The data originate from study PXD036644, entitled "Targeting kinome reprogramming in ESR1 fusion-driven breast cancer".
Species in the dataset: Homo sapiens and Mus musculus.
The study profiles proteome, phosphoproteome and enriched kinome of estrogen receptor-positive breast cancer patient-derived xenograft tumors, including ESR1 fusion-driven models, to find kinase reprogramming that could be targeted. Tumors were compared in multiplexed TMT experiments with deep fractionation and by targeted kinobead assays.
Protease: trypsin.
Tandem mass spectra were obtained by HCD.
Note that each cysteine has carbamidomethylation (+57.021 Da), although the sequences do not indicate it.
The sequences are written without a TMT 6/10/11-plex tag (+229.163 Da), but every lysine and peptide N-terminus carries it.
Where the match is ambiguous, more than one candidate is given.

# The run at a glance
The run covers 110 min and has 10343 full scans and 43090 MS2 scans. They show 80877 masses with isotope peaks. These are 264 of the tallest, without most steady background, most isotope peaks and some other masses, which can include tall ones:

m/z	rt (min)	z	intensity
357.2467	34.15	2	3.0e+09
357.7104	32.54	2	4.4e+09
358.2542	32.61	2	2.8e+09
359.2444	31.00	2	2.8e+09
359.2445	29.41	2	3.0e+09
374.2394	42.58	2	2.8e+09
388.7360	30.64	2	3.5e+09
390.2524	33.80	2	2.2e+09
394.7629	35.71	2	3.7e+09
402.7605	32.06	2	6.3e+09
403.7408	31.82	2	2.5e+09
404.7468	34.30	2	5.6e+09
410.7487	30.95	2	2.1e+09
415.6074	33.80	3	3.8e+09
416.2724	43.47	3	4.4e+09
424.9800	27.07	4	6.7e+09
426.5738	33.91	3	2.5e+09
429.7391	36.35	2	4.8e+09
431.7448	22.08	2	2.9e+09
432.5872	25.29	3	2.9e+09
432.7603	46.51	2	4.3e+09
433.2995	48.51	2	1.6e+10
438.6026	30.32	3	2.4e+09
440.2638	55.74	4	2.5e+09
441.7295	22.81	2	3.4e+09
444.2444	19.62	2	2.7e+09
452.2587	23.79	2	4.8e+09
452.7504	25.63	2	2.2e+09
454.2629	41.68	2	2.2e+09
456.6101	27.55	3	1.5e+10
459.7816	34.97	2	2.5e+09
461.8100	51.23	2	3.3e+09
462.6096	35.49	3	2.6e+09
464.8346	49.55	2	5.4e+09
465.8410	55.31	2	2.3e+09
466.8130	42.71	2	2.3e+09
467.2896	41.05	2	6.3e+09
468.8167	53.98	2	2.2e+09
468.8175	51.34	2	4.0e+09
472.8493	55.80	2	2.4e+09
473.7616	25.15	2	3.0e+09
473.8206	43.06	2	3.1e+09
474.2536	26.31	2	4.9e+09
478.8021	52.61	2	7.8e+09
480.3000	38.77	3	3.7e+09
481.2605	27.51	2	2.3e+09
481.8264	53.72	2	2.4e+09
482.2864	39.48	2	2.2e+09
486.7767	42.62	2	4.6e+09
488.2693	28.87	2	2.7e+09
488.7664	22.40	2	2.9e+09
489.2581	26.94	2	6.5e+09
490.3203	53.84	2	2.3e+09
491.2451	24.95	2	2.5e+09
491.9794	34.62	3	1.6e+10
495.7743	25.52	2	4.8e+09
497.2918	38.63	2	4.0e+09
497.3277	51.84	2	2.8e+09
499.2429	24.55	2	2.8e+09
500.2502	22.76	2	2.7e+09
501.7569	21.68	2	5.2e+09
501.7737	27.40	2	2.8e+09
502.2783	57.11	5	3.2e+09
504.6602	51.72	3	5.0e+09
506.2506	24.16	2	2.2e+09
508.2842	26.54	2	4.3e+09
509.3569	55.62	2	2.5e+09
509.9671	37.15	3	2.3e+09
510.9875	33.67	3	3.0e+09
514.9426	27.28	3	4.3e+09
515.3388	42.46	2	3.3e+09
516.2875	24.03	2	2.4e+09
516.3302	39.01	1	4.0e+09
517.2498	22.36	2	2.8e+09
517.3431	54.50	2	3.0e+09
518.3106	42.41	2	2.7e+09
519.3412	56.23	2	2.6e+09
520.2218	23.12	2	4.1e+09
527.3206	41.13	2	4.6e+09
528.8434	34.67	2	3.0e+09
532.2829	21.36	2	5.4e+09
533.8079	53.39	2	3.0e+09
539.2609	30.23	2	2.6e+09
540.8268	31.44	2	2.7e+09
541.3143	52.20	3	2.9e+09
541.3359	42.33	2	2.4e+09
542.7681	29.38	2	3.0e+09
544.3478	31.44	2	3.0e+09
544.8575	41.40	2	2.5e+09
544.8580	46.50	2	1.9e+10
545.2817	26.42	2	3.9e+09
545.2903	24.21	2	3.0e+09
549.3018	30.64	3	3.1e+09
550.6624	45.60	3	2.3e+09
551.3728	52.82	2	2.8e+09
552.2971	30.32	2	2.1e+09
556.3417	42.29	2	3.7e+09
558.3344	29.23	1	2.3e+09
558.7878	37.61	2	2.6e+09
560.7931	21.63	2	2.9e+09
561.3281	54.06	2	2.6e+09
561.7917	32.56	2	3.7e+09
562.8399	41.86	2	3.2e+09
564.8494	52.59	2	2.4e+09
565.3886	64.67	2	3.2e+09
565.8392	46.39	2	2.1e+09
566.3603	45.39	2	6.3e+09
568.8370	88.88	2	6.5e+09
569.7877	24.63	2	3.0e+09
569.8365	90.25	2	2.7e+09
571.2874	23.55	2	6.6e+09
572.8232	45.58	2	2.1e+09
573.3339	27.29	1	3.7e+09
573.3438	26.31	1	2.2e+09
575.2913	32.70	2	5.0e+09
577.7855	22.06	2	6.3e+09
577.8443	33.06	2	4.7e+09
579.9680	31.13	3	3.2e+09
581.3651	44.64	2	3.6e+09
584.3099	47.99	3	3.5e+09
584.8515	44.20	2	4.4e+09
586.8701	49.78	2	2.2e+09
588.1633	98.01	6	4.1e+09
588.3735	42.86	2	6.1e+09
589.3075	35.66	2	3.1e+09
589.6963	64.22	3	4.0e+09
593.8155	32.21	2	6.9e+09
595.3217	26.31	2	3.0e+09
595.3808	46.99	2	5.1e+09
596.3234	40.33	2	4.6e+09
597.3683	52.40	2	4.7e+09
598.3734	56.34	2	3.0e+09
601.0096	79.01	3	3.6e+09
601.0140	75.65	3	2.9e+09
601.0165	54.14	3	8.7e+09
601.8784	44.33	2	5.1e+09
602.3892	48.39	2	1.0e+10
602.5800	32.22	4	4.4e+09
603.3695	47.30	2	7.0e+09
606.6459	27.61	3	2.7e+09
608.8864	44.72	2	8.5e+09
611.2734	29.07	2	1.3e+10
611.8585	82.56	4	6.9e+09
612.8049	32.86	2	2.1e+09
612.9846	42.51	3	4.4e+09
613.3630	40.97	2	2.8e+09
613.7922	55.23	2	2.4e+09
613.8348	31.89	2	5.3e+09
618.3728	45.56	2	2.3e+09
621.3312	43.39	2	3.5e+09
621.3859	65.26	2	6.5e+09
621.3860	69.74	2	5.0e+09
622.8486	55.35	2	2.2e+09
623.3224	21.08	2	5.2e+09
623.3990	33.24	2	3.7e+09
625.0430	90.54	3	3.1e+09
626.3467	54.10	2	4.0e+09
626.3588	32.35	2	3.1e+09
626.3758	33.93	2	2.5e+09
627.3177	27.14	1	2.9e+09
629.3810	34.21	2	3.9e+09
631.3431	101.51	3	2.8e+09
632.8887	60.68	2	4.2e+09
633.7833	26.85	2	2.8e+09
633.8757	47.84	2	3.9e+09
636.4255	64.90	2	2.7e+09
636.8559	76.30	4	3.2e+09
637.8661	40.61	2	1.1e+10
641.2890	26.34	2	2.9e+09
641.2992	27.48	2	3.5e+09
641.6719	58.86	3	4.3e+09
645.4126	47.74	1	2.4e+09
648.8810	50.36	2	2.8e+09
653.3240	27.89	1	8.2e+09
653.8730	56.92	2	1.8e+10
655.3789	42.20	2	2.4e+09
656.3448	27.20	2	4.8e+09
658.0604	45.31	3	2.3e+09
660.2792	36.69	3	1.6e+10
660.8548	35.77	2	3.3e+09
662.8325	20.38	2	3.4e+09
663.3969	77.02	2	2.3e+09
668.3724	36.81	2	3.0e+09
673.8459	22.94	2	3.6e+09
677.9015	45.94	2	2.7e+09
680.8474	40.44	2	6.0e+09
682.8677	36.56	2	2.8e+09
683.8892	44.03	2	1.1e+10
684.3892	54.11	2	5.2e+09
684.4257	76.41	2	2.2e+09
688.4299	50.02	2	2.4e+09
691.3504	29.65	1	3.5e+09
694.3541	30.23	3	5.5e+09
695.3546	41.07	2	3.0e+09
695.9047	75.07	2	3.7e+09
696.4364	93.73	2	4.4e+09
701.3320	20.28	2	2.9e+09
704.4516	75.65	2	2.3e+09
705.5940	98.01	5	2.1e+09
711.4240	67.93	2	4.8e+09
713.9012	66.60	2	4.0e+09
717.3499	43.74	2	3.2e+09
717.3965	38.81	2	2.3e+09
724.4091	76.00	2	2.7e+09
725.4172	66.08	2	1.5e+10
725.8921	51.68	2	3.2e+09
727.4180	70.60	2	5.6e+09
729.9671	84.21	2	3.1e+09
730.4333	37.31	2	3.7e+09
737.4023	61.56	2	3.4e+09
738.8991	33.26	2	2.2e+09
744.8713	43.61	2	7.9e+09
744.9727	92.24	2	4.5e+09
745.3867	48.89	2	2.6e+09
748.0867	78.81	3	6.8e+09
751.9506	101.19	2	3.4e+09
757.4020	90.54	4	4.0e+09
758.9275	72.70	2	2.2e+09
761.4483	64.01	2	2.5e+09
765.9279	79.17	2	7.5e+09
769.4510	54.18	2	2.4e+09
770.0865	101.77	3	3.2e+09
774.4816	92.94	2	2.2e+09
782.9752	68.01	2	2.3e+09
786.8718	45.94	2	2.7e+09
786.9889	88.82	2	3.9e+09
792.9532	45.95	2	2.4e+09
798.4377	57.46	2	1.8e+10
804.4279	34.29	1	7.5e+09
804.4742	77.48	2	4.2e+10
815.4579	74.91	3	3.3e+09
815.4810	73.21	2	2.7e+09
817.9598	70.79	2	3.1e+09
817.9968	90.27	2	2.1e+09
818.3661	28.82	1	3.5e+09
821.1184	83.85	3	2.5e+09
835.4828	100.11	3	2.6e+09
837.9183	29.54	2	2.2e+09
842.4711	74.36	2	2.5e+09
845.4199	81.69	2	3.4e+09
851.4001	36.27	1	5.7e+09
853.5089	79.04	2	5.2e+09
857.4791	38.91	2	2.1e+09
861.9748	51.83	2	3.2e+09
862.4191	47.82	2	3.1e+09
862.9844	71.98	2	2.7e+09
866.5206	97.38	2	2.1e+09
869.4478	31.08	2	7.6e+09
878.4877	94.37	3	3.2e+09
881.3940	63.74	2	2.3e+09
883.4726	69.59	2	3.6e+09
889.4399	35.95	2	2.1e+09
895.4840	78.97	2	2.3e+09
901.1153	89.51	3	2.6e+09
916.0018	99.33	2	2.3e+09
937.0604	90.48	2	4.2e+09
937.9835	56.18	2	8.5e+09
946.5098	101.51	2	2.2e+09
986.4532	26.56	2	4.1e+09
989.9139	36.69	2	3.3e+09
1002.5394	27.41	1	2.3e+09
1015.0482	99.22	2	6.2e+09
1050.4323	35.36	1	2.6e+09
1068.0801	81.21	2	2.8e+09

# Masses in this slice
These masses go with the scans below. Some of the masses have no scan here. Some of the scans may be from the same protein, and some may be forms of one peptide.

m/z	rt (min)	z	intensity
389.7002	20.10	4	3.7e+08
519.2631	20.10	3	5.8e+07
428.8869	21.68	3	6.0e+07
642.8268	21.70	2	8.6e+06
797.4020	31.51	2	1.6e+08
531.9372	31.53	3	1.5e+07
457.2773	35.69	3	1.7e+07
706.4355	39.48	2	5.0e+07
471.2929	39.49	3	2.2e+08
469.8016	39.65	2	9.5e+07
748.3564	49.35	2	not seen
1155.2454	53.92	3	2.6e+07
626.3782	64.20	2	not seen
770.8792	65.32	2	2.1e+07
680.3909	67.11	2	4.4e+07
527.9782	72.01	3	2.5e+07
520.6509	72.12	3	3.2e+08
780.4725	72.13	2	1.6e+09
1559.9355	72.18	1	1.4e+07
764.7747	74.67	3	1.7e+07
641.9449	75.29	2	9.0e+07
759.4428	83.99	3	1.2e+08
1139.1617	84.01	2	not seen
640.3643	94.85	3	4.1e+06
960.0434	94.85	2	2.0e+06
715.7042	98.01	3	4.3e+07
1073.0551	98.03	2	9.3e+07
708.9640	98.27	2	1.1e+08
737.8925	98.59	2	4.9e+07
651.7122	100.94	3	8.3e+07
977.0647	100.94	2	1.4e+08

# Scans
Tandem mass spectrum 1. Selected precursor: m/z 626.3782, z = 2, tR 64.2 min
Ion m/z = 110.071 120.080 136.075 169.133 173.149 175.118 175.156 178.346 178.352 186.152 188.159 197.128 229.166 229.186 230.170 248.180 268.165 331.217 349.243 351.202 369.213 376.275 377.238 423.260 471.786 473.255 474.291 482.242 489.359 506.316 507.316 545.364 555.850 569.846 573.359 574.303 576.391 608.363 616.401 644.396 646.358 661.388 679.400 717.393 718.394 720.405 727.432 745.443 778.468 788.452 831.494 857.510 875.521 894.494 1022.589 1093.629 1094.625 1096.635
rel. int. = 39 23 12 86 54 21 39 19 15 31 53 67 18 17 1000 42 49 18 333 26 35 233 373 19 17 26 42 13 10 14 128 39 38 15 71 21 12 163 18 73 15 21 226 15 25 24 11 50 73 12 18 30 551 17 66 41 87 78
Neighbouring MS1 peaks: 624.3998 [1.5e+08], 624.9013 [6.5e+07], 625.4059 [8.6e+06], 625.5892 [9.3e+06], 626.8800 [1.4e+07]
Best candidate: FPVATMK, firm, 99%
From: Telomere-associated protein RIF1 (RIF1, Q5UIP0, Homo sapiens)
Ion assignments:
y1 +K: 376.275
y2 +M: 507.316
y3 +T: 608.363
y4 +A: 679.400
y5 +V: 778.468
y6 +P: 875.521
b1 +F: 377.238
b2 +P: 474.291
b3 +V: 573.359
b4 +A: 644.396
b5 +T: 745.443
y4-H2O: 661.388
y6-H2O: 857.510
b5-H2O: 727.432
a1: 349.243
a3: 545.364
a4: 616.401
int(PV-CO): 169.133
int(PV): 197.128
int(PVA): 268.165
int(PVAT): 369.213
imm. F: 120.080
tag ion: 230.170

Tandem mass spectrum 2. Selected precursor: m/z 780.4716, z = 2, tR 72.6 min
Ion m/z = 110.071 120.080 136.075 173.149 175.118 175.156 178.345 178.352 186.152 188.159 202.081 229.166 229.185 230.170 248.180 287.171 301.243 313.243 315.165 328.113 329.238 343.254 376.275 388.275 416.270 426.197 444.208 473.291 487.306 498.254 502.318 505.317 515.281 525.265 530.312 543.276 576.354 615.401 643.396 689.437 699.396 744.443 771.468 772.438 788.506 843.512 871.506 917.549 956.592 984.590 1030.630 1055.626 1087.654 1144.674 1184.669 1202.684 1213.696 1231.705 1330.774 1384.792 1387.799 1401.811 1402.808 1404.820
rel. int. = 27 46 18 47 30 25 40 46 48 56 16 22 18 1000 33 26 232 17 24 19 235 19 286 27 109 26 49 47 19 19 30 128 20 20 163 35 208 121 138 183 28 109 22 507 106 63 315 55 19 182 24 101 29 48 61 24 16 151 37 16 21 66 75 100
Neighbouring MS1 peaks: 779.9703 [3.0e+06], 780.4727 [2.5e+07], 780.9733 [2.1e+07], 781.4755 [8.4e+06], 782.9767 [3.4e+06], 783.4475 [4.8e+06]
Best candidate: VSGGLEVLAEK, firm, 99%
From: Acidic leucine-rich nuclear phosphoprotein 32 family member A (ANP32A, P39687, Homo sapiens) (or a close relative)
Ion assignments:
y1 +K: 376.275
y2 +E: 505.317
y3 +A: 576.354
y4 +L: 689.437
y5 +V: 788.506
y6 +E: 917.549
y7 +L: 1030.630
y8 +G: 1087.654
y9 +G: 1144.674
y10 +S: 1231.705
b1 +V: 329.238
b2 +S: 416.270
b3 +G: 473.291
b4 +G: 530.312
b5 +L: 643.396
b6 +E: 772.438
b7 +V: 871.506
b8 +L: 984.590
b9 +A: 1055.626
b10 +E: 1184.669
y2-H2O: 487.306
y10-H2O: 1213.696
a1: 301.243
a2: 388.275
a4: 502.318
a5: 615.401
a6: 744.443
a7: 843.512
a8: 956.592
parent-H2O++: 771.468
int(SGG): 202.081
int(SGGL): 315.165
tag ion: 230.170

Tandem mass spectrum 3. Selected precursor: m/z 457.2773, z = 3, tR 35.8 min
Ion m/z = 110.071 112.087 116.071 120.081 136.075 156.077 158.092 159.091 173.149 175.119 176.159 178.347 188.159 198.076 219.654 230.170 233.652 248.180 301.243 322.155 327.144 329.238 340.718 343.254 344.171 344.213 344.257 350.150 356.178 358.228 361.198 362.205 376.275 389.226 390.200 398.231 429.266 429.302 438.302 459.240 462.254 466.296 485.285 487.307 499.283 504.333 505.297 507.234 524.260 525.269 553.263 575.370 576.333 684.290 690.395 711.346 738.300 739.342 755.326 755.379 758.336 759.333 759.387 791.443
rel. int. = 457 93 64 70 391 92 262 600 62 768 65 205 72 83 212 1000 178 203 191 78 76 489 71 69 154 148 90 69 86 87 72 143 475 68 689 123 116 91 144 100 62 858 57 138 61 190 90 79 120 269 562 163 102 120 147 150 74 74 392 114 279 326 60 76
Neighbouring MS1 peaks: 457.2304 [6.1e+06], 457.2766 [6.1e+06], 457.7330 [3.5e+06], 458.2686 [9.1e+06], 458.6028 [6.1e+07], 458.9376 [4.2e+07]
Best candidate: HVLTDAQK, good, 95%
From: ATP-dependent DNA helicase Q1 (RECQL, P46063, Homo sapiens)
Ion assignments:
y1 +K: 376.275
y2 +Q: 504.333
y3 +A: 575.370
y4 +D: 690.395
y5 +T: 791.443
b2 +HV: 466.296
b2++: 233.652
b4++ +LT: 340.718
b5++ +D: 398.231
y2-NH3: 487.307
b5-H2O++: 389.226
a2: 438.302
imm. H: 110.071
tag ion: 230.170

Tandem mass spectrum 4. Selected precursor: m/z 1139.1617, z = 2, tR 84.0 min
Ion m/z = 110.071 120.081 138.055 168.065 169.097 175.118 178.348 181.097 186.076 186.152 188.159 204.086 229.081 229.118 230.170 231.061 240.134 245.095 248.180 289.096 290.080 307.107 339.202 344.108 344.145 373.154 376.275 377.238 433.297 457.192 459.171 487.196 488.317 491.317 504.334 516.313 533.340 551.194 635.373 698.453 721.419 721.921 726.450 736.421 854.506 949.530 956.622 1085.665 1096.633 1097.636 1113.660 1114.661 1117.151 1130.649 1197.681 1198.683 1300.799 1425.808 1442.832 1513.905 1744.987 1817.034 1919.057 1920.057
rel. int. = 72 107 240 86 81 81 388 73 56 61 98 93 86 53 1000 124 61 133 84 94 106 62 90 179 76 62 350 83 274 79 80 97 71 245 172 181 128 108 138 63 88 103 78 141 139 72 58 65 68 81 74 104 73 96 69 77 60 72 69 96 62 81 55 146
Best candidate: FRPLQLETINVTMAGK via the M+1 peak, good, 95%
From: ATP-dependent DNA helicase Q1 (RECQL, P46063, Homo sapiens)
Ion assignments:
y1 +K: 376.275
y2 +G: 433.297
y3 +A: 504.334
y4 +M: 635.373
y5 +T: 736.421
y7 +NV: 949.530
b1 +F: 377.238
b2 +R: 533.340
b7: 1113.660
b10++ +TIN: 721.419
b2-NH3: 516.313
b4-NH3: 726.450
b5-NH3: 854.506
b7-NH3: 1096.633
b8-NH3: 1197.681
a7: 1085.665
int(PLQ): 339.202
imm. F: 120.081
tag ion: 230.170
b10++ 13C: 721.921
b7-NH3 13C: 1097.636
b7 13C: 1114.661
b8-NH3 13C: 1198.683

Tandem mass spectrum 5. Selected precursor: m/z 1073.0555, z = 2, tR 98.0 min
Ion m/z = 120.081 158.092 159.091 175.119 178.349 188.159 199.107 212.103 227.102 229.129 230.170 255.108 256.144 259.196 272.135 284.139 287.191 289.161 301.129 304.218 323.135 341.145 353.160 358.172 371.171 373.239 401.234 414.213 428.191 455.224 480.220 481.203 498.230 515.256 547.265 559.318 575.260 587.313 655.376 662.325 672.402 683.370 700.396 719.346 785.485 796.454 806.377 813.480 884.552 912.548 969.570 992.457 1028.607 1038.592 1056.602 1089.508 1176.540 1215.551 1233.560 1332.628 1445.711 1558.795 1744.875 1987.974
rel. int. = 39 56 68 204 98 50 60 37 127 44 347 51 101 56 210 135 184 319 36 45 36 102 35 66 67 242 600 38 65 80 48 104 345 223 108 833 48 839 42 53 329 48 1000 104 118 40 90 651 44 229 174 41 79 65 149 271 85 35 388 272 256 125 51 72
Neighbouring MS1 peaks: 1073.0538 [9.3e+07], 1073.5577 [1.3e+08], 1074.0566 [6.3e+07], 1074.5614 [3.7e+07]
Best candidate: GNWLLVGSPWSGFPENR, firm, 99%
From: Integrin alpha-2 (ITGA2, P17301, Homo sapiens)
Ion assignments:
y1 +R: 175.119
y2 +N: 289.161
y4 +PE: 515.256
y5 +F: 662.325
y6 +G: 719.346
y7 +S: 806.377
y8 +W: 992.457
y9 +P: 1089.508
y10 +S: 1176.540
y11 +G: 1233.560
y12 +V: 1332.628
y13 +L: 1445.711
y14 +L: 1558.795
y15 +W: 1744.875
b1 +G: 287.191
b2 +N: 401.234
b3 +W: 587.313
b4 +L: 700.396
b5 +L: 813.480
b6 +V: 912.548
b7 +G: 969.570
b8 +S: 1056.602
y1-NH3: 158.092
y2-NH3: 272.135
y4-NH3: 498.230
y11-H2O: 1215.551
b4-NH3: 683.370
b5-NH3: 796.454
b8-H2O: 1038.592
a1: 259.196
a2: 373.239
a3: 559.318
a4: 672.402
a5: 785.485
a6: 884.552
a8: 1028.607
int(PE-CO): 199.107
int(PE): 227.102
int(PW-CO): 256.144
int(PW): 284.139
int(NW): 301.129
int(PEN-H2O): 323.135
int(PEN): 341.145
int(SPW-H2O): 353.160
int(SPW): 371.171
int(NWL): 414.213
int(GSPW): 428.191
int(PWSGF): 575.260
imm. F: 120.081
imm. W: 159.091
tag ion: 230.170

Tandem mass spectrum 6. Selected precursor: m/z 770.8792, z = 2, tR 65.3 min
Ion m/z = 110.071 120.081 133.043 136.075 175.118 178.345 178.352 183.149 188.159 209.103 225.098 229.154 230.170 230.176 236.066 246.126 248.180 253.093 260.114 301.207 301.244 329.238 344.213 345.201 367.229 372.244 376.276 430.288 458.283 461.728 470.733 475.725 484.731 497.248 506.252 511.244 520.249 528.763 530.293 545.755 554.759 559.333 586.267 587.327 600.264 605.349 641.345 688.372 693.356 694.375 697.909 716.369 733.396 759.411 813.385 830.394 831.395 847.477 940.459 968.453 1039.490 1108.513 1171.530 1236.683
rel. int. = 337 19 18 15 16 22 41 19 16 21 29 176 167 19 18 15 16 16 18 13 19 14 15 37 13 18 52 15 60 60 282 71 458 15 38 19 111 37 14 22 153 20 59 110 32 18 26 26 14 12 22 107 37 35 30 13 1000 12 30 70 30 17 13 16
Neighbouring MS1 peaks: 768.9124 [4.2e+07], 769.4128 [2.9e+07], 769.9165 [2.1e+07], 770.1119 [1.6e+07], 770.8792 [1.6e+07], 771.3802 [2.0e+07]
Best candidate: DLEEDHACIPI, firm, 99%
From: Elongation factor 2 (EEF2, P13639, Homo sapiens)
Ion assignments:
y2 +PI: 229.154
b1 +D: 345.201
b2 +L: 458.283
b3 +E: 587.327
b4 +E: 716.369
b5 +D: 831.395
b6 +H: 968.453
b6++: 484.731
b7 +A: 1039.490
b7++: 520.249
b8++ +C: 600.264
b5-H2O: 813.385
b6-H2O++: 475.725
b7-H2O++: 511.244
a2: 430.288
a3: 559.333
a4: 688.372
a6: 940.459
int(HA): 209.103
int(DH-CO): 225.098
int(DH): 253.093
imm. H: 110.071
imm. C(cam): 133.043
tag ion: 230.170

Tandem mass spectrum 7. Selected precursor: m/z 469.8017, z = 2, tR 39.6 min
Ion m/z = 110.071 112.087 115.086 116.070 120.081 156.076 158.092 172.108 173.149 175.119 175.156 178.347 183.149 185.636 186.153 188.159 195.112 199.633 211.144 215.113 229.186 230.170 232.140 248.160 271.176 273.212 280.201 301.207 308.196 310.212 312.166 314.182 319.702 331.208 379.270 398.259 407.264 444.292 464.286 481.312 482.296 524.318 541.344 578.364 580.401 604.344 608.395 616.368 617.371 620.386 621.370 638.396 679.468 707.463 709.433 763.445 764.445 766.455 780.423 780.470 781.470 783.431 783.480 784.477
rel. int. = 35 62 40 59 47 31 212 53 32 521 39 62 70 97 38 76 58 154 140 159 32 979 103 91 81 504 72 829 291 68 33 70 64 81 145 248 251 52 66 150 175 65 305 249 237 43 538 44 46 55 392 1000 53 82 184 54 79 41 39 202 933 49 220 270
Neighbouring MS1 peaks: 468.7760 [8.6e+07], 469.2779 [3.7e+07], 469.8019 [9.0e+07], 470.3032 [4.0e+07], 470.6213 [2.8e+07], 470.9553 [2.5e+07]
Best candidate: APPLVGR, firm, 99%
From: Sideroflexin-2 (SFXN2, Q96NB2, Homo sapiens)
Ion assignments:
y1 +R: 175.119
y2 +G: 232.140
y3 +V: 331.208
y4 +L: 444.292
y5 +P: 541.344
y5++: 271.176
y6 +P: 638.396
y6++: 319.702
b1 +A: 301.207
b2 +P: 398.259
b4 +PL: 608.395
b5 +V: 707.463
y1-NH3: 158.092
y2-NH3: 215.113
y3-NH3: 314.182
y5-NH3: 524.318
y6-NH3: 621.370
a1: 273.212
a4: 580.401
a5: 679.468
int(PL-CO): 183.149
int(PP): 195.112
int(PL): 211.144
int(PPL): 308.196
int(PLV): 310.212
int(PPLV): 407.264
int(PPLVG): 464.286
imm. R-NH3: 112.087
tag ion: 230.170

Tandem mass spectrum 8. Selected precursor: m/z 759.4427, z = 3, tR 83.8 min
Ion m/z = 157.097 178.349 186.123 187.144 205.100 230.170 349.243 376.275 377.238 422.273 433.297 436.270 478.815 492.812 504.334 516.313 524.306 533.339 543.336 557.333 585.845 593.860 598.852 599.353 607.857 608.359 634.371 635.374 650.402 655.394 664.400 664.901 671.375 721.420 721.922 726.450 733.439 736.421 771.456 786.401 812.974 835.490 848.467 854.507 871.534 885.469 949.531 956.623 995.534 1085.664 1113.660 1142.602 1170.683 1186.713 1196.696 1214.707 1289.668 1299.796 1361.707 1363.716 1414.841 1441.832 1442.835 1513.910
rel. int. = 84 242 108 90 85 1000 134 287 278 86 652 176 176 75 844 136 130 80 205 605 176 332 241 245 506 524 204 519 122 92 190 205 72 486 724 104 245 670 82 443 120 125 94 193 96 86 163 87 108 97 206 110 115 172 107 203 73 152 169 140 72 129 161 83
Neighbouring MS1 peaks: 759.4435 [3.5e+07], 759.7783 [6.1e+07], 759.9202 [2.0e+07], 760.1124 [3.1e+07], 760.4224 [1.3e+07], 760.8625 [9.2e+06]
Best candidate: FRPLQLETINVTMAGK, firm, 99%
From: ATP-dependent DNA helicase Q1 (RECQL, P46063, Homo sapiens)
Ion assignments:
y1 +K: 376.275
y2 +G: 433.297
y3 +A: 504.334
y4 +M: 635.374
y5 +T: 736.421
y6 +V: 835.490
y7 +N: 949.531
b1 +F: 377.238
b2 +R: 533.339
b5 +PLQ: 871.534
b5++: 436.270
b6++ +L: 492.812
b7 +E: 1113.660
b7++: 557.333
b8 +T: 1214.707
b8++: 607.857
b9++ +I: 664.400
b10 +N: 1441.832
b10++: 721.420
b2-NH3: 516.313
b4-NH3: 726.450
b5-NH3: 854.507
b8-H2O: 1196.696
b8-H2O++: 598.852
b9-H2O++: 655.394
a1: 349.243
a7: 1085.664
a8: 1186.713
tag ion: 230.170
b8-H2O++ 13C: 599.353
b8++ 13C: 608.359
b9++ 13C: 664.901
b10++ 13C: 721.922
b10 13C: 1442.835
Probably co-isolated: FFFDVGSNK (2+, m/z 759.92): b2 524.306, y4 634.371, b3 671.375, y5 733.439, b4 786.401, y6 848.467, b5 885.469, y7 995.534, y8 1142.602

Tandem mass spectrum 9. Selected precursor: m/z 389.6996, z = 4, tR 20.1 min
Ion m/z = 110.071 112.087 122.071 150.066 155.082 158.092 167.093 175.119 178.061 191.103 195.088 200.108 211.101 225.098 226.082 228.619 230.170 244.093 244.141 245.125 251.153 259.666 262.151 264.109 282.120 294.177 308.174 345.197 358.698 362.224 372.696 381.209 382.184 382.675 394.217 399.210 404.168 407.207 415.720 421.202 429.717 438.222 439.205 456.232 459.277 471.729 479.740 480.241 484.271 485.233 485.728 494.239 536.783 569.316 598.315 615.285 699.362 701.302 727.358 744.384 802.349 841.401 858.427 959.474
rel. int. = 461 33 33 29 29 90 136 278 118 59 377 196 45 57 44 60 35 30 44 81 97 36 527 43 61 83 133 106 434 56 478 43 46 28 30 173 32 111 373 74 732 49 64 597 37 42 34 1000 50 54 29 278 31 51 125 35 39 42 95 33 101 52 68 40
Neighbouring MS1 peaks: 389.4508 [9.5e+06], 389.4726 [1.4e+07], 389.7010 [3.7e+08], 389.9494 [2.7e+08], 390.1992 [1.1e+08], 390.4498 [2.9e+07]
Best candidate: DRNENEIGHSR, firm, 99%
From: Sideroflexin-2 (SFXN2, Q96NB2, Homo sapiens)
Ion assignments:
y1 +R: 175.119
y2 +S: 262.151
y3 +H: 399.210
y3++: 200.108
y4 +G: 456.232
y4++: 228.619
y5 +I: 569.316
b1 +D: 345.197
b2++ +R: 251.153
b3++ +N: 308.174
b4 +E: 744.384
b4++: 372.696
b5 +N: 858.427
b5++: 429.717
b6++ +E: 494.239
y1-NH3: 158.092
y2-H2O: 244.141
y2-NH3: 245.125
y3-NH3: 382.184
y3-H2O++: 191.103
y4-H2O: 438.222
y4-NH3: 439.205
b2-NH3: 484.271
b3-NH3: 598.315
b4-NH3: 727.358
b5-NH3: 841.401
b5-NH3++: 421.202
b6-H2O++: 485.233
b6-NH3++: 485.728
int(GH-CO): 167.093
int(GH): 195.088
int(HS): 225.098
int(NE-H2O): 226.082
int(NE): 244.093
int(GHS-H2O): 264.109
int(GHS): 282.120
imm. H: 110.071
imm. R-NH3: 112.087
tag ion: 230.170

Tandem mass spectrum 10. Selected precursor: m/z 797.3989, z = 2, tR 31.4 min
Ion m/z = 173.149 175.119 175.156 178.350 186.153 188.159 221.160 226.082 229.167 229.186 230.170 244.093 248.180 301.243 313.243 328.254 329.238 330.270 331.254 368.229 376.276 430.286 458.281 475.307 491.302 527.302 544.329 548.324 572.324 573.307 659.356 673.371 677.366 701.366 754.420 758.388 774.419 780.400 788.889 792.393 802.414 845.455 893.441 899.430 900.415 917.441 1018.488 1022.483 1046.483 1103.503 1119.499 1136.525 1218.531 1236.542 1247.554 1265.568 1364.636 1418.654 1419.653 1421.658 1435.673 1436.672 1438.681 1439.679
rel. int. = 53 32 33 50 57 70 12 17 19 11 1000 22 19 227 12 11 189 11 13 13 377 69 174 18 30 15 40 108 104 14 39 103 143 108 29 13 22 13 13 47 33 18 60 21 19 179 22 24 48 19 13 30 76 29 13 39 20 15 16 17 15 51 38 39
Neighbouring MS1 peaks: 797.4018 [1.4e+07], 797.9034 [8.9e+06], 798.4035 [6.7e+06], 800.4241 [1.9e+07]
Best candidate: VENETDEGDK, firm, 99%
From: SWI/SNF complex subunit SMARCC1 (SMARCC1, Q92922, Homo sapiens)
Ion assignments:
y1 +K: 376.276
y2 +D: 491.302
y3 +G: 548.324
y4 +E: 677.366
y5 +D: 792.393
y6 +T: 893.441
y7 +E: 1022.483
y8 +N: 1136.525
y9 +E: 1265.568
b1 +V: 329.238
b2 +E: 458.281
b3 +N: 572.324
b4 +E: 701.366
b5 +T: 802.414
b6 +D: 917.441
b7 +E: 1046.483
b8 +G: 1103.503
b9 +D: 1218.531
y4-H2O: 659.356
y8-NH3: 1119.499
y9-H2O: 1247.554
b6-H2O: 899.430
b6-NH3: 900.415
a1: 301.243
a2: 430.286
a3: 544.329
a4: 673.371
a5: 774.419
a7: 1018.488
parent-NH3++: 788.889
int(EN-H2O): 226.082
int(EN): 244.093
tag ion: 230.170

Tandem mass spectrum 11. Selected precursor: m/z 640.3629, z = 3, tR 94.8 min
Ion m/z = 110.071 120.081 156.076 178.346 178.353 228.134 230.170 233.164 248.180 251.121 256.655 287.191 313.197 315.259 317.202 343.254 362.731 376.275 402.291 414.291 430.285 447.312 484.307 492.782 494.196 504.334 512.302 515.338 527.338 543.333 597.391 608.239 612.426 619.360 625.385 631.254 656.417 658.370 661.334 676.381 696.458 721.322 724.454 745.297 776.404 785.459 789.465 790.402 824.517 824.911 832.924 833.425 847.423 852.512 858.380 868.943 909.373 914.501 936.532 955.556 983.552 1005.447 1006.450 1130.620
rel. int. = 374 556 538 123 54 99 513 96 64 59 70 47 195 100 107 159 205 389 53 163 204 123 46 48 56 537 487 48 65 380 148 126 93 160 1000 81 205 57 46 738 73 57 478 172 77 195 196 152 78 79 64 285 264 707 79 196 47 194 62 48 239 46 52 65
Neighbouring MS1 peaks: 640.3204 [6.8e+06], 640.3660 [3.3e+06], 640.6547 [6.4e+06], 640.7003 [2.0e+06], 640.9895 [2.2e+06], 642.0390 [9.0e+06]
Best candidate: GPQLVQMFIGDGAK, firm, 99%
From: 26S proteasome regulatory subunit 6A (PSMC3, P17980, Homo sapiens)
Ion assignments:
y1 +K: 376.275
y2 +A: 447.312
y3 +G: 504.334
y4 +D: 619.360
y5 +G: 676.381
y6 +I: 789.465
y7 +F: 936.532
b1 +G: 287.191
b3 +PQ: 512.302
b4 +L: 625.385
b5 +V: 724.454
b6 +Q: 852.512
b7 +M: 983.552
b8 +F: 1130.620
y2-NH3: 430.285
y5-H2O: 658.370
a3: 484.307
a4: 597.391
a5: 696.458
a6: 824.517
a7: 955.556
int(VQ): 228.134
imm. F: 120.081
tag ion: 230.170

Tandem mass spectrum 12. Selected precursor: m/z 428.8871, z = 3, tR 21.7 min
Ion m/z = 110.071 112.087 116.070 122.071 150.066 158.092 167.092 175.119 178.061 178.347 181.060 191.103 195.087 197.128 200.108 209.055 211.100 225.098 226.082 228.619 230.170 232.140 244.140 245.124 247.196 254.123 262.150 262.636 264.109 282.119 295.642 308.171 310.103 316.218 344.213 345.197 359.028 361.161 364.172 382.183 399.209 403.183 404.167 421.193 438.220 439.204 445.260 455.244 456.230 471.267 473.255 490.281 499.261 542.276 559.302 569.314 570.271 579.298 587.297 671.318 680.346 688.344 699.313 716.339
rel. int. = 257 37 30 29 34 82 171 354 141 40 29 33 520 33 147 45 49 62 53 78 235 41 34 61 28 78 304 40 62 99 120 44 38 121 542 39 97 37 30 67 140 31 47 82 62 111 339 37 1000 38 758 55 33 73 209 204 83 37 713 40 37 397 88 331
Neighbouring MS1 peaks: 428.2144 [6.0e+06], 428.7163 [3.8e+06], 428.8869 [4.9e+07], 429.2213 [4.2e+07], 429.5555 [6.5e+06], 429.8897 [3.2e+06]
Against scan 9, this peptide measures about 271.13 Da lighter. Shared peaks include scan 9's y1, y2, y3, y3++, y4, y4++ and y5. Shifted by that mass: scan 9's b4 to 473.255 (b2 here), b5 to 587.297 (b3 here).
Best candidate: NENEIGHSR, firm, 99%
From: Sideroflexin-2 (SFXN2, Q96NB2, Homo sapiens)
Ion assignments:
y1 +R: 175.119
y2 +S: 262.150
y3 +H: 399.209
y3++: 200.108
y4 +G: 456.230
y4++: 228.619
y5 +I: 569.314
b1 +N: 344.213
b2 +E: 473.255
b3 +N: 587.297
b4 +E: 716.339
y1-NH3: 158.092
y2-H2O: 244.140
y2-NH3: 245.124
y3-NH3: 382.183
y3-H2O++: 191.103
y4-H2O: 438.220
y4-NH3: 439.204
y6-H2O: 680.346
b2-H2O: 455.244
b3-NH3: 570.271
b4-NH3: 699.313
a1: 316.218
a2: 445.260
a3: 559.302
a4: 688.344
int(GH-CO): 167.092
int(GH): 195.087
int(HS): 225.098
int(GHS-H2O): 264.109
int(GHS): 282.119
int(IGH): 308.171
imm. H: 110.071
imm. R-NH3: 112.087
tag ion: 230.170

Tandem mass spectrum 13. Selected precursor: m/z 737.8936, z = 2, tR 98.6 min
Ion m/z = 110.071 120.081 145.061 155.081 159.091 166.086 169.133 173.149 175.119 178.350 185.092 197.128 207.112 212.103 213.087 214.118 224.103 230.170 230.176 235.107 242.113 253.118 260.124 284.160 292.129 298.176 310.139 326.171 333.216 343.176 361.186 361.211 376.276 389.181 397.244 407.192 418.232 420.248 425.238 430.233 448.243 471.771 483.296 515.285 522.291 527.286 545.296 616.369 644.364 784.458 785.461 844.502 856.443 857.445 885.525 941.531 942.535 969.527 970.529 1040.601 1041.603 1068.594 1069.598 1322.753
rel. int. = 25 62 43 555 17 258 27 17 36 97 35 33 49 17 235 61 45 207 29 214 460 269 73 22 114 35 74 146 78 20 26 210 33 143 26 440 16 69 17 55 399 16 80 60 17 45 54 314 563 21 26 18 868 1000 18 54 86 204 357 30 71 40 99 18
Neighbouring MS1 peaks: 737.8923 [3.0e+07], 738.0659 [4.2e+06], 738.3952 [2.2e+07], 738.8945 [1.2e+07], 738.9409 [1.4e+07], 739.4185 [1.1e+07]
Best candidate: MSPVPDLVPGSF, firm, 99%
From: Fibrinogen alpha chain (Fga, E9PV24, Mus musculus)
Ion assignments:
y1 +F: 166.086
y2 +S: 253.118
y3 +G: 310.139
y4 +P: 407.192
b1 +M: 361.211
b2 +S: 448.243
b3 +P: 545.296
b4 +V: 644.364
b6 +PD: 856.443
b7 +L: 969.527
b8 +V: 1068.594
y2-H2O: 235.107
y3-H2O: 292.129
y4-H2O: 389.181
b2-H2O: 430.233
b3-H2O: 527.286
a1: 333.216
a2: 420.248
a4: 616.369
a7: 941.531
a8: 1040.601
int(GS): 145.061
int(PG): 155.081
int(PV-CO): 169.133
int(SP): 185.092
int(PV): 197.128
int(PD): 213.087
int(PGS-H2O): 224.103
int(PGS): 242.113
int(SPV): 284.160
int(PDL): 326.171
int(VPDL): 425.238
int(PVPDL): 522.291
imm. F: 120.081
tag ion: 230.170

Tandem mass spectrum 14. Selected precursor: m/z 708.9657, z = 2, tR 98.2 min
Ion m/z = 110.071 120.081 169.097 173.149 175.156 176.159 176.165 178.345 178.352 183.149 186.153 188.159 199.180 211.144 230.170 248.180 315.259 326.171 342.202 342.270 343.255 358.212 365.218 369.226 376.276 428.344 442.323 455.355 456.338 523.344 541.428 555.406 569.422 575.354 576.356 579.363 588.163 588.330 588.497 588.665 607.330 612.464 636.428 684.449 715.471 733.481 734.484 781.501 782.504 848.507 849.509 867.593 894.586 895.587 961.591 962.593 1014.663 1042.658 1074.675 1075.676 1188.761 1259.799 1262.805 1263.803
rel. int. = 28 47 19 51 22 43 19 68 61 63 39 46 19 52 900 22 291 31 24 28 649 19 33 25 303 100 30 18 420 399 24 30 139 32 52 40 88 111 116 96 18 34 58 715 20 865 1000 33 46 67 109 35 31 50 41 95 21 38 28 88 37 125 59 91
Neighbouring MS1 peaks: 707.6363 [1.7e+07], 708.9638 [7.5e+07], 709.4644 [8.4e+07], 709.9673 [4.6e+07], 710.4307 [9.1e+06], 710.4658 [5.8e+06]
Best candidate: LILDPIFK, firm, 99%
From: Elongation factor 2 (EEF2, P13639, Homo sapiens)
Ion assignments:
y1 +K: 376.276
y2 +F: 523.344
y3 +I: 636.428
y4 +P: 733.481
y5 +D: 848.507
y6 +L: 961.591
y7 +I: 1074.675
b1 +L: 343.255
b2 +I: 456.338
b3 +L: 569.422
b4 +D: 684.449
b5 +P: 781.501
b6 +I: 894.586
y4-H2O: 715.471
a1: 315.259
a2: 428.344
a3: 541.428
int(PI-CO): 183.149
int(PI): 211.144
int(LDP): 326.171
int(ILD): 342.202
int(PIF): 358.212
imm. F: 120.081
tag ion: 230.170

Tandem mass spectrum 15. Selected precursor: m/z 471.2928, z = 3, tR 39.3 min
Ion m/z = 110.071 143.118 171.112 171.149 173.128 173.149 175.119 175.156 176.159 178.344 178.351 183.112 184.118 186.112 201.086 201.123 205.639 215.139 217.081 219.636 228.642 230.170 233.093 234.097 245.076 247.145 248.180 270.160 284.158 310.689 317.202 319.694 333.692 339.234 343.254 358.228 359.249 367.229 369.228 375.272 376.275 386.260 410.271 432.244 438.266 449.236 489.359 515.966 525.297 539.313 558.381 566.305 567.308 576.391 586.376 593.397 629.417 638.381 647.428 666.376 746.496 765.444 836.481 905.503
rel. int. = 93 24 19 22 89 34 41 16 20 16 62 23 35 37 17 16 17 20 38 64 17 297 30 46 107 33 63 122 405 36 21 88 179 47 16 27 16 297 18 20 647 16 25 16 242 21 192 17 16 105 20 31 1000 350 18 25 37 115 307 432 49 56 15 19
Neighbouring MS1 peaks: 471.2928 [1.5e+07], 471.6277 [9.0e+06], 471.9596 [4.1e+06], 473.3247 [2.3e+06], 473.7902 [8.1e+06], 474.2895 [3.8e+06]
Best candidate: HAEVVASIK, firm, 99%
From: Na(+)/H(+) exchange regulatory cofactor NHE-RF2 (NHERF2, Q15599, Homo sapiens)
Ion assignments:
y1 +K: 376.275
y2 +I: 489.359
y3 +S: 576.391
y4 +A: 647.428
y5 +V: 746.496
b1 +H: 367.229
b1++: 184.118
b2 +A: 438.266
b2++: 219.636
b3 +E: 567.308
b3++: 284.158
b4 +V: 666.376
b4++: 333.692
b5 +V: 765.444
b6 +A: 836.481
y1-NH3: 359.249
y3-H2O: 558.381
y4-H2O: 629.417
b7-H2O: 905.503
a1: 339.234
a2: 410.271
a3: 539.313
a4: 638.381
int(VA-CO): 143.118
int(VA): 171.112
int(SI-CO): 173.128
int(SI-H2O): 183.112
int(AE): 201.086
int(SI): 201.123
imm. H: 110.071
tag ion: 230.170

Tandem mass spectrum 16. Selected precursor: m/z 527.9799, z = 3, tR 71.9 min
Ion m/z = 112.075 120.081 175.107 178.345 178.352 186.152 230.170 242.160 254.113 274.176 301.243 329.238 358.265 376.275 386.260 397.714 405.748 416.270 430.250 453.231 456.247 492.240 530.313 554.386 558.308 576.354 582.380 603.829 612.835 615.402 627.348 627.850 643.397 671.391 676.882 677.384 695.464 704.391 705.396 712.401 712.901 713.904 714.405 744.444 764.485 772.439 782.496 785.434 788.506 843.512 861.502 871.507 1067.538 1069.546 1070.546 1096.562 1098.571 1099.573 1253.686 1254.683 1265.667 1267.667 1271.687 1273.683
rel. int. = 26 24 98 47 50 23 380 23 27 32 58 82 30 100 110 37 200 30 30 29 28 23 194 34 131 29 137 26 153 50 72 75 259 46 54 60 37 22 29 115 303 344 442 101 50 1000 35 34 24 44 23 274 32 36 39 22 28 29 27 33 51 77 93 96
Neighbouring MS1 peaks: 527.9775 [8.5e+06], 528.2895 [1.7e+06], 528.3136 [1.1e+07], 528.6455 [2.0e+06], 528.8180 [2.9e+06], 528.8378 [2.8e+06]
Best candidate: no reliable match

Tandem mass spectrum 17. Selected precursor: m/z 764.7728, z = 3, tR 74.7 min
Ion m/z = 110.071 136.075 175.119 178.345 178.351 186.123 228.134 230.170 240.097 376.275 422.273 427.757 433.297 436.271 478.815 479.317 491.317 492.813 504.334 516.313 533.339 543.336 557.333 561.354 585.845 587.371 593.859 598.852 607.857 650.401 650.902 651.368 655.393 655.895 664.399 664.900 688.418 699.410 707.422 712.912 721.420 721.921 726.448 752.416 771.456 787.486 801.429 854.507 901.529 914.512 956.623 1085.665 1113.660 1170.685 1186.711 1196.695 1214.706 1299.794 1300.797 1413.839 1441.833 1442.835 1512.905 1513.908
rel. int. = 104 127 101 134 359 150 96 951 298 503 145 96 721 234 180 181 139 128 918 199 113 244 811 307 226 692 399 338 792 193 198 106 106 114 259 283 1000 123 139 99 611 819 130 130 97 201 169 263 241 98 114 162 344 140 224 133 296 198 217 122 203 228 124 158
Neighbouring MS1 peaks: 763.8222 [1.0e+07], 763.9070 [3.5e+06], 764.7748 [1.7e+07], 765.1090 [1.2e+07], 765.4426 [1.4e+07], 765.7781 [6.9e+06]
Compared with scan 8, the neutral mass is about 15.99 Da heavier. Recurring here: scan 8's b8, b8++, b9++, b10, b10++, y1, y2 and y3. Shifted by that mass: scan 8's y4 to 651.368, y5 to 752.416.
Best candidate: FRPLQLETINVTM[+15.9949]AGK, firm, 99%
From: ATP-dependent DNA helicase Q1 (RECQL, P46063, Homo sapiens)
Ion assignments:
y1 +K: 376.275
y2 +G: 433.297
y3 +A: 504.334
y4 +M[+15.9949]: 651.368
y5 +T: 752.416
b2 +FR: 533.339
b5++ +PLQ: 436.271
b6++ +L: 492.813
b7 +E: 1113.660
b7++: 557.333
b8 +T: 1214.706
b8++: 607.857
b9++ +I: 664.399
b10 +N: 1441.833
b10++: 721.420
y4-CH4SO: 587.371
y5-CH4SO: 688.418
y6-CH4SO: 787.486
y7-CH4SO: 901.529
b2-NH3: 516.313
b4-NH3: 726.448
b5-NH3: 854.507
b5-NH3++: 427.757
b8-H2O: 1196.695
b8-H2O++: 598.852
b9-H2O++: 655.393
b10-NH3++: 712.912
a7: 1085.665
a8: 1186.711
a10: 1413.839
int(IN): 228.134
tag ion: 230.170
b9-H2O++ 13C: 655.895
b9++ 13C: 664.900
b10++ 13C: 721.921
b10 13C: 1442.835

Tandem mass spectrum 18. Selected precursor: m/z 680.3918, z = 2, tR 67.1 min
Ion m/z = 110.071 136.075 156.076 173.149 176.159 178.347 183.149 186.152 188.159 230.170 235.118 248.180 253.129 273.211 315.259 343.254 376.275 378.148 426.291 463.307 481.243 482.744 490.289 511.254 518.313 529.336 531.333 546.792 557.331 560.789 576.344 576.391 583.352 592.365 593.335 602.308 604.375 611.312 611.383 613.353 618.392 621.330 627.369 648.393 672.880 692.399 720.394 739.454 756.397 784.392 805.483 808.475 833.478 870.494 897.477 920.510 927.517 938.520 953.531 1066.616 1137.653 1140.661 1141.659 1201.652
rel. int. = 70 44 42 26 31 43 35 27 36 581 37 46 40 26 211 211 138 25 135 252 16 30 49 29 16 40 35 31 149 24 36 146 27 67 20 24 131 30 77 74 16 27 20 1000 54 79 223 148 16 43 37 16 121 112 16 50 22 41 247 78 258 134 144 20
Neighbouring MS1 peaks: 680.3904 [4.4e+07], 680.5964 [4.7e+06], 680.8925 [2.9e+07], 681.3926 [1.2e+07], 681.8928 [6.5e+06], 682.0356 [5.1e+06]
Best candidate: LM[+15.9949]MYISK, firm, 99%
From: Elongation factor 2 (EEF2, P13639, Homo sapiens)
Ion assignments:
y1 +K: 376.275
y2 +S: 463.307
y3 +I: 576.391
y4 +Y: 739.454
y5 +M: 870.494
b1 +L: 343.254
b2 +M[+15.9949]: 490.289
b3 +M: 621.330
b4 +Y: 784.392
b5 +I: 897.477
y6-CH4SO: 953.531
b2-CH4SO: 426.291
b3-CH4SO: 557.331
b4-CH4SO: 720.394
b5-CH4SO: 833.478
b6-CH4SO: 920.510
a1: 315.259
a3: 593.335
a4: 756.397
parent-CH4SO++: 648.393
imm. Y: 136.075
tag ion: 230.170

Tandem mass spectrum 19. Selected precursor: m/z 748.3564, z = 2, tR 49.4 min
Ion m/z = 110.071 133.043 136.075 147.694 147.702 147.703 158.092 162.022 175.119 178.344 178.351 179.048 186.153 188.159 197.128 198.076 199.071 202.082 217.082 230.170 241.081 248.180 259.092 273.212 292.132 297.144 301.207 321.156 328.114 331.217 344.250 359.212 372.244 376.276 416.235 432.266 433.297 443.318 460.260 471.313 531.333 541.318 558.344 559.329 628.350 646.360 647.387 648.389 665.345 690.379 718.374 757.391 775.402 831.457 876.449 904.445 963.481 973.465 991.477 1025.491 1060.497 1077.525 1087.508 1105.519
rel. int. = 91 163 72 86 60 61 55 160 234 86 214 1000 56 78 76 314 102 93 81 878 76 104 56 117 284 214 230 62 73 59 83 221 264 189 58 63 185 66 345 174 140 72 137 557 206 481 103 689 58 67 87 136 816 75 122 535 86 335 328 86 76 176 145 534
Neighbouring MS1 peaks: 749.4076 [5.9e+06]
Best candidate: ETVSEESNVLC, firm, 99%
From: Elongation factor 2 (EEF2, P13639, Homo sapiens)
Ion assignments:
y1 +C: 179.048
y2 +L: 292.132
b1 +E: 359.212
b2 +T: 460.260
b3 +V: 559.329
b4 +S: 646.360
b5 +E: 775.402
b6 +E: 904.445
b7 +S: 991.477
b8 +N: 1105.519
b3-H2O: 541.318
b4-H2O: 628.350
b5-H2O: 757.391
b7-H2O: 973.465
b8-H2O: 1087.508
a1: 331.217
a2: 432.266
a3: 531.333
a6: 876.449
a7: 963.481
a8: 1077.525
int(SE-H2O): 199.071
int(SN): 202.082
int(SE): 217.082
int(EE-H2O): 241.081
int(EE): 259.092
imm. C(cam): 133.043
tag ion: 230.170

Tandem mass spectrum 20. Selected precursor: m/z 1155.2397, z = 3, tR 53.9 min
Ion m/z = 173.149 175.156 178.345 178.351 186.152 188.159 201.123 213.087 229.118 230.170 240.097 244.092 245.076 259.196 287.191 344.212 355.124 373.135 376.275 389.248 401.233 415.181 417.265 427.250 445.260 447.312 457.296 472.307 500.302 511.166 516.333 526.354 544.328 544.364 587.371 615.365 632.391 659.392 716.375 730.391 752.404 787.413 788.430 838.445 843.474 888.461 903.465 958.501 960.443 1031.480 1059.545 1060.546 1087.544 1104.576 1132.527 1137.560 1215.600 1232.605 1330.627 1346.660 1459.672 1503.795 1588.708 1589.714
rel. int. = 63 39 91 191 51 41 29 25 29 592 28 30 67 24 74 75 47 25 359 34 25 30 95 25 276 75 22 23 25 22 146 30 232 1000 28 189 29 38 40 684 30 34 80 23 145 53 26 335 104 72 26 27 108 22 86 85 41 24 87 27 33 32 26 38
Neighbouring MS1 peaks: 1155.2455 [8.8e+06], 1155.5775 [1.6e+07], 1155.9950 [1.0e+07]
Best candidate: GGTVADLDEQDEETVTAGGKEDEDPAK, firm, 99%
From: SWI/SNF complex subunit SMARCC1 (SMARCC1, Q92922, Homo sapiens)
Ion assignments:
y1 +K: 376.275
y2 +A: 447.312
y3 +P: 544.364
y4 +D: 659.392
y5 +E: 788.430
y6 +D: 903.465
y10: 1503.795
y10++: 752.404
y12++ +TA: 838.445
b1 +G: 287.191
b2 +G: 344.212
b3 +T: 445.260
b4 +V: 544.328
b5 +A: 615.365
b6 +D: 730.391
b7 +L: 843.474
b8 +D: 958.501
b9 +E: 1087.544
b10 +Q: 1215.600
b11 +D: 1330.627
b12 +E: 1459.672
b13 +E: 1588.708
y3-H2O: 526.354
b3-H2O: 427.250
a1: 259.196
a3: 417.265
a4: 516.333
a5: 587.371
a9: 1059.545
int(TV): 201.123
int(DP): 213.087
int(DL): 229.118
int(QD): 244.092
int(DE): 245.076
int(DEQ-H2O): 355.124
int(DEQ): 373.135
int(ADLD): 415.181
int(GGK): 472.307
tag ion: 230.170
a9 13C: 1060.546
b13 13C: 1589.714

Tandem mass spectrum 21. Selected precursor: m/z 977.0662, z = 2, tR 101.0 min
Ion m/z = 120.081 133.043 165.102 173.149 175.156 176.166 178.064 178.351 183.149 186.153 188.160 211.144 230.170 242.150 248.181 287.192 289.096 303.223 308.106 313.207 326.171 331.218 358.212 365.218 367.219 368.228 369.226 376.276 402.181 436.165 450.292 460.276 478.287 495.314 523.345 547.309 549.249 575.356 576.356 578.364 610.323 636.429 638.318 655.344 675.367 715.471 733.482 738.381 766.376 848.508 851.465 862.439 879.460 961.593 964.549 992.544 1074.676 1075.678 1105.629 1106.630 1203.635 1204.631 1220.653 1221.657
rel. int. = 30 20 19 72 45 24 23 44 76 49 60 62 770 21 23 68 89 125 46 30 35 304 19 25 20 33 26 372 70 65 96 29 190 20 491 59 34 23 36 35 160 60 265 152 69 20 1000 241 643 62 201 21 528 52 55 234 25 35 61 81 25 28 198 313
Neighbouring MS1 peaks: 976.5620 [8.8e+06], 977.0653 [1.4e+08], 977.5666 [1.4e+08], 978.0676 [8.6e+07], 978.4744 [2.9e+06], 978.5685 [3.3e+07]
Against scan 14, this peptide measures about 536.20 Da heavier. The peaks in common include scan 14's y1, y2, y3, y4, y5, y6 and y7. Shifted by that mass: scan 14's b1 to 879.460 (b5 here), b2 to 992.544 (b6 here), b3 to 1105.629 (b7 here), b4 to 1220.653 (b8 here).
Best candidate: TFCQLILDPIFK, firm, 99%
From: Elongation factor 2 (EEF2, P13639, Homo sapiens)
Ion assignments:
y1 +K: 376.276
y2 +F: 523.345
y3 +I: 636.429
y4 +P: 733.482
y5 +D: 848.508
y6 +L: 961.593
y7 +I: 1074.676
b1 +T: 331.218
b2 +F: 478.287
b3 +C: 638.318
b4 +Q: 766.376
b5 +L: 879.460
b6 +I: 992.544
b7 +L: 1105.629
b8 +D: 1220.653
y4-H2O: 715.471
b2-H2O: 460.276
b5-NH3: 862.439
b8-NH3: 1203.635
a1: 303.223
a2: 450.292
a3: 610.323
a4: 738.381
a5: 851.465
a6: 964.549
int(PI-CO): 183.149
int(PI): 211.144
int(QL): 242.150
int(CQ): 289.096
int(FC): 308.106
int(LDP): 326.171
int(PIF): 358.212
int(CQL): 402.181
int(FCQ): 436.165
int(FCQL): 549.249
imm. F: 120.081
imm. C(cam): 133.043
tag ion: 230.170
b7 13C: 1106.630
b8-NH3 13C: 1204.631

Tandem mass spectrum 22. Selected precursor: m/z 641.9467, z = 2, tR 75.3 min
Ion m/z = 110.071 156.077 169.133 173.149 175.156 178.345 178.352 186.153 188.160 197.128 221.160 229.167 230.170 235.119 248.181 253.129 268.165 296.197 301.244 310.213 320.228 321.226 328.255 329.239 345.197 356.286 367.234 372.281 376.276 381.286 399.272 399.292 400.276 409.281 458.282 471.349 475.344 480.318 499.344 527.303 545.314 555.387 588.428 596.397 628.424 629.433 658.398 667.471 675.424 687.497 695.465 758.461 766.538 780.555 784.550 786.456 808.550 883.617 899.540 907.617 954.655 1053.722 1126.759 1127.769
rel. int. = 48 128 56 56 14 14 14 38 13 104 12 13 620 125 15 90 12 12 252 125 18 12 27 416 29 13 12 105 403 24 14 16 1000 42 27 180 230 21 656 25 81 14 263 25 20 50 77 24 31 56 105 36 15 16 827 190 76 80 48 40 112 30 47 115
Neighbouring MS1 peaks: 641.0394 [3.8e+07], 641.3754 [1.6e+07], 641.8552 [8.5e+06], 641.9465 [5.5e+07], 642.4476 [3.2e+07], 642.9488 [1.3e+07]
Best candidate: VAVPVLVK, firm, 99%
From: Homeobox protein Nkx-2.4 (NKX2-4, Q9H2Z4, Homo sapiens) (or a close relative)
Ion assignments:
y1 +K: 376.276
y2 +V: 475.344
y3 +L: 588.428
y4 +V: 687.497
y5 +P: 784.550
y6 +V: 883.617
y7 +A: 954.655
b1 +V: 329.239
b2 +A: 400.276
b3 +V: 499.344
b4 +P: 596.397
b5 +V: 695.465
b6 +L: 808.550
b7 +V: 907.617
a1: 301.244
a2: 372.281
a3: 471.349
a5: 667.471
a6: 780.555
int(VP-CO): 169.133
int(VP): 197.128
int(AVP): 268.165
int(VPV): 296.197
int(PVL): 310.213
int(AVPV): 367.234
int(VPVL): 409.281
tag ion: 230.170

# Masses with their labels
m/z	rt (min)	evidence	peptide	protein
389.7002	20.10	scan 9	DRNENEIGHSR	SFXN2
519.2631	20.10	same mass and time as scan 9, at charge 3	DRNENEIGHSR	SFXN2
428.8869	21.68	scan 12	NENEIGHSR	SFXN2
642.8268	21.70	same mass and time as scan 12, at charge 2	NENEIGHSR	SFXN2
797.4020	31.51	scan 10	VENETDEGDK	SMARCC1
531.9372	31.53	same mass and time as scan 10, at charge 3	VENETDEGDK	SMARCC1
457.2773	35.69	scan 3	HVLTDAQK	RECQL
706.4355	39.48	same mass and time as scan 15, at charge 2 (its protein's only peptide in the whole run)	HAEVVASIK	NHERF2 (rests on one peptide)
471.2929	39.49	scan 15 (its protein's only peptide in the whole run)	HAEVVASIK	NHERF2 (rests on one peptide)
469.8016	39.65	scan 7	APPLVGR	SFXN2
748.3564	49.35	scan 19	ETVSEESNVLC	EEF2
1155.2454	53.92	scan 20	GGTVADLDEQDEETVTAGGKEDEDPAK	SMARCC1
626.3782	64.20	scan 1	FPVATMK	RIF1
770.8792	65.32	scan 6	DLEEDHACIPI	EEF2
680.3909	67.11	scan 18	LM[+15.9949]MYISK	EEF2
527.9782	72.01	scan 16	unassigned	-
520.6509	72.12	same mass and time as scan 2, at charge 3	VSGGLEVLAEK	ANP32A (or a close relative)
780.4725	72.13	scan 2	VSGGLEVLAEK	ANP32A (or a close relative)
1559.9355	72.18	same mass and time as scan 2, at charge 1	VSGGLEVLAEK	ANP32A (or a close relative)
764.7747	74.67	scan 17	FRPLQLETINVTM[+15.9949]AGK	RECQL
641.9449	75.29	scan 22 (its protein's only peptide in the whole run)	VAVPVLVK	NKX2-4 (or a close relative) (rests on one peptide)
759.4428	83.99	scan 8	FRPLQLETINVTMAGK	RECQL
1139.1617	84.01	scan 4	FRPLQLETINVTMAGK via the M+1 peak	RECQL
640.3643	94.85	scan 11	GPQLVQMFIGDGAK	PSMC3
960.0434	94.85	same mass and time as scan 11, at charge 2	GPQLVQMFIGDGAK	PSMC3
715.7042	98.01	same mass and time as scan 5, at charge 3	GNWLLVGSPWSGFPENR	ITGA2
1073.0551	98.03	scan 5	GNWLLVGSPWSGFPENR	ITGA2
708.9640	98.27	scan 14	LILDPIFK	EEF2
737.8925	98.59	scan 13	MSPVPDLVPGSF	Fga
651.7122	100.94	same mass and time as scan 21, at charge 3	TFCQLILDPIFK	EEF2
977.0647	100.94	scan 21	TFCQLILDPIFK	EEF2

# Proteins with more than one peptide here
- Scans 3, 4, 8 and 17: 2 peptides of ATP-dependent DNA helicase Q1 (RECQL, P46063, Homo sapiens). These scans cover residues 92-107 and 260-267 of its 649 residues.
- Scans 6, 14, 18, 19 and 21: 5 peptides of Elongation factor 2 (EEF2, P13639, Homo sapiens). These scans cover residues 288-299, 394-400, 560-570 and 581-591 of its 858 residues.
- Scans 7, 9 and 12: 3 peptides of Sideroflexin-2 (SFXN2, Q96NB2, Homo sapiens). These scans cover residues 171-177 and 208-218 of its 322 residues.
- Scans 10 and 20: 2 peptides of SWI/SNF complex subunit SMARCC1 (SMARCC1, Q92922, Homo sapiens). These scans cover residues 402-428 and 797-806 of its 1105 residues.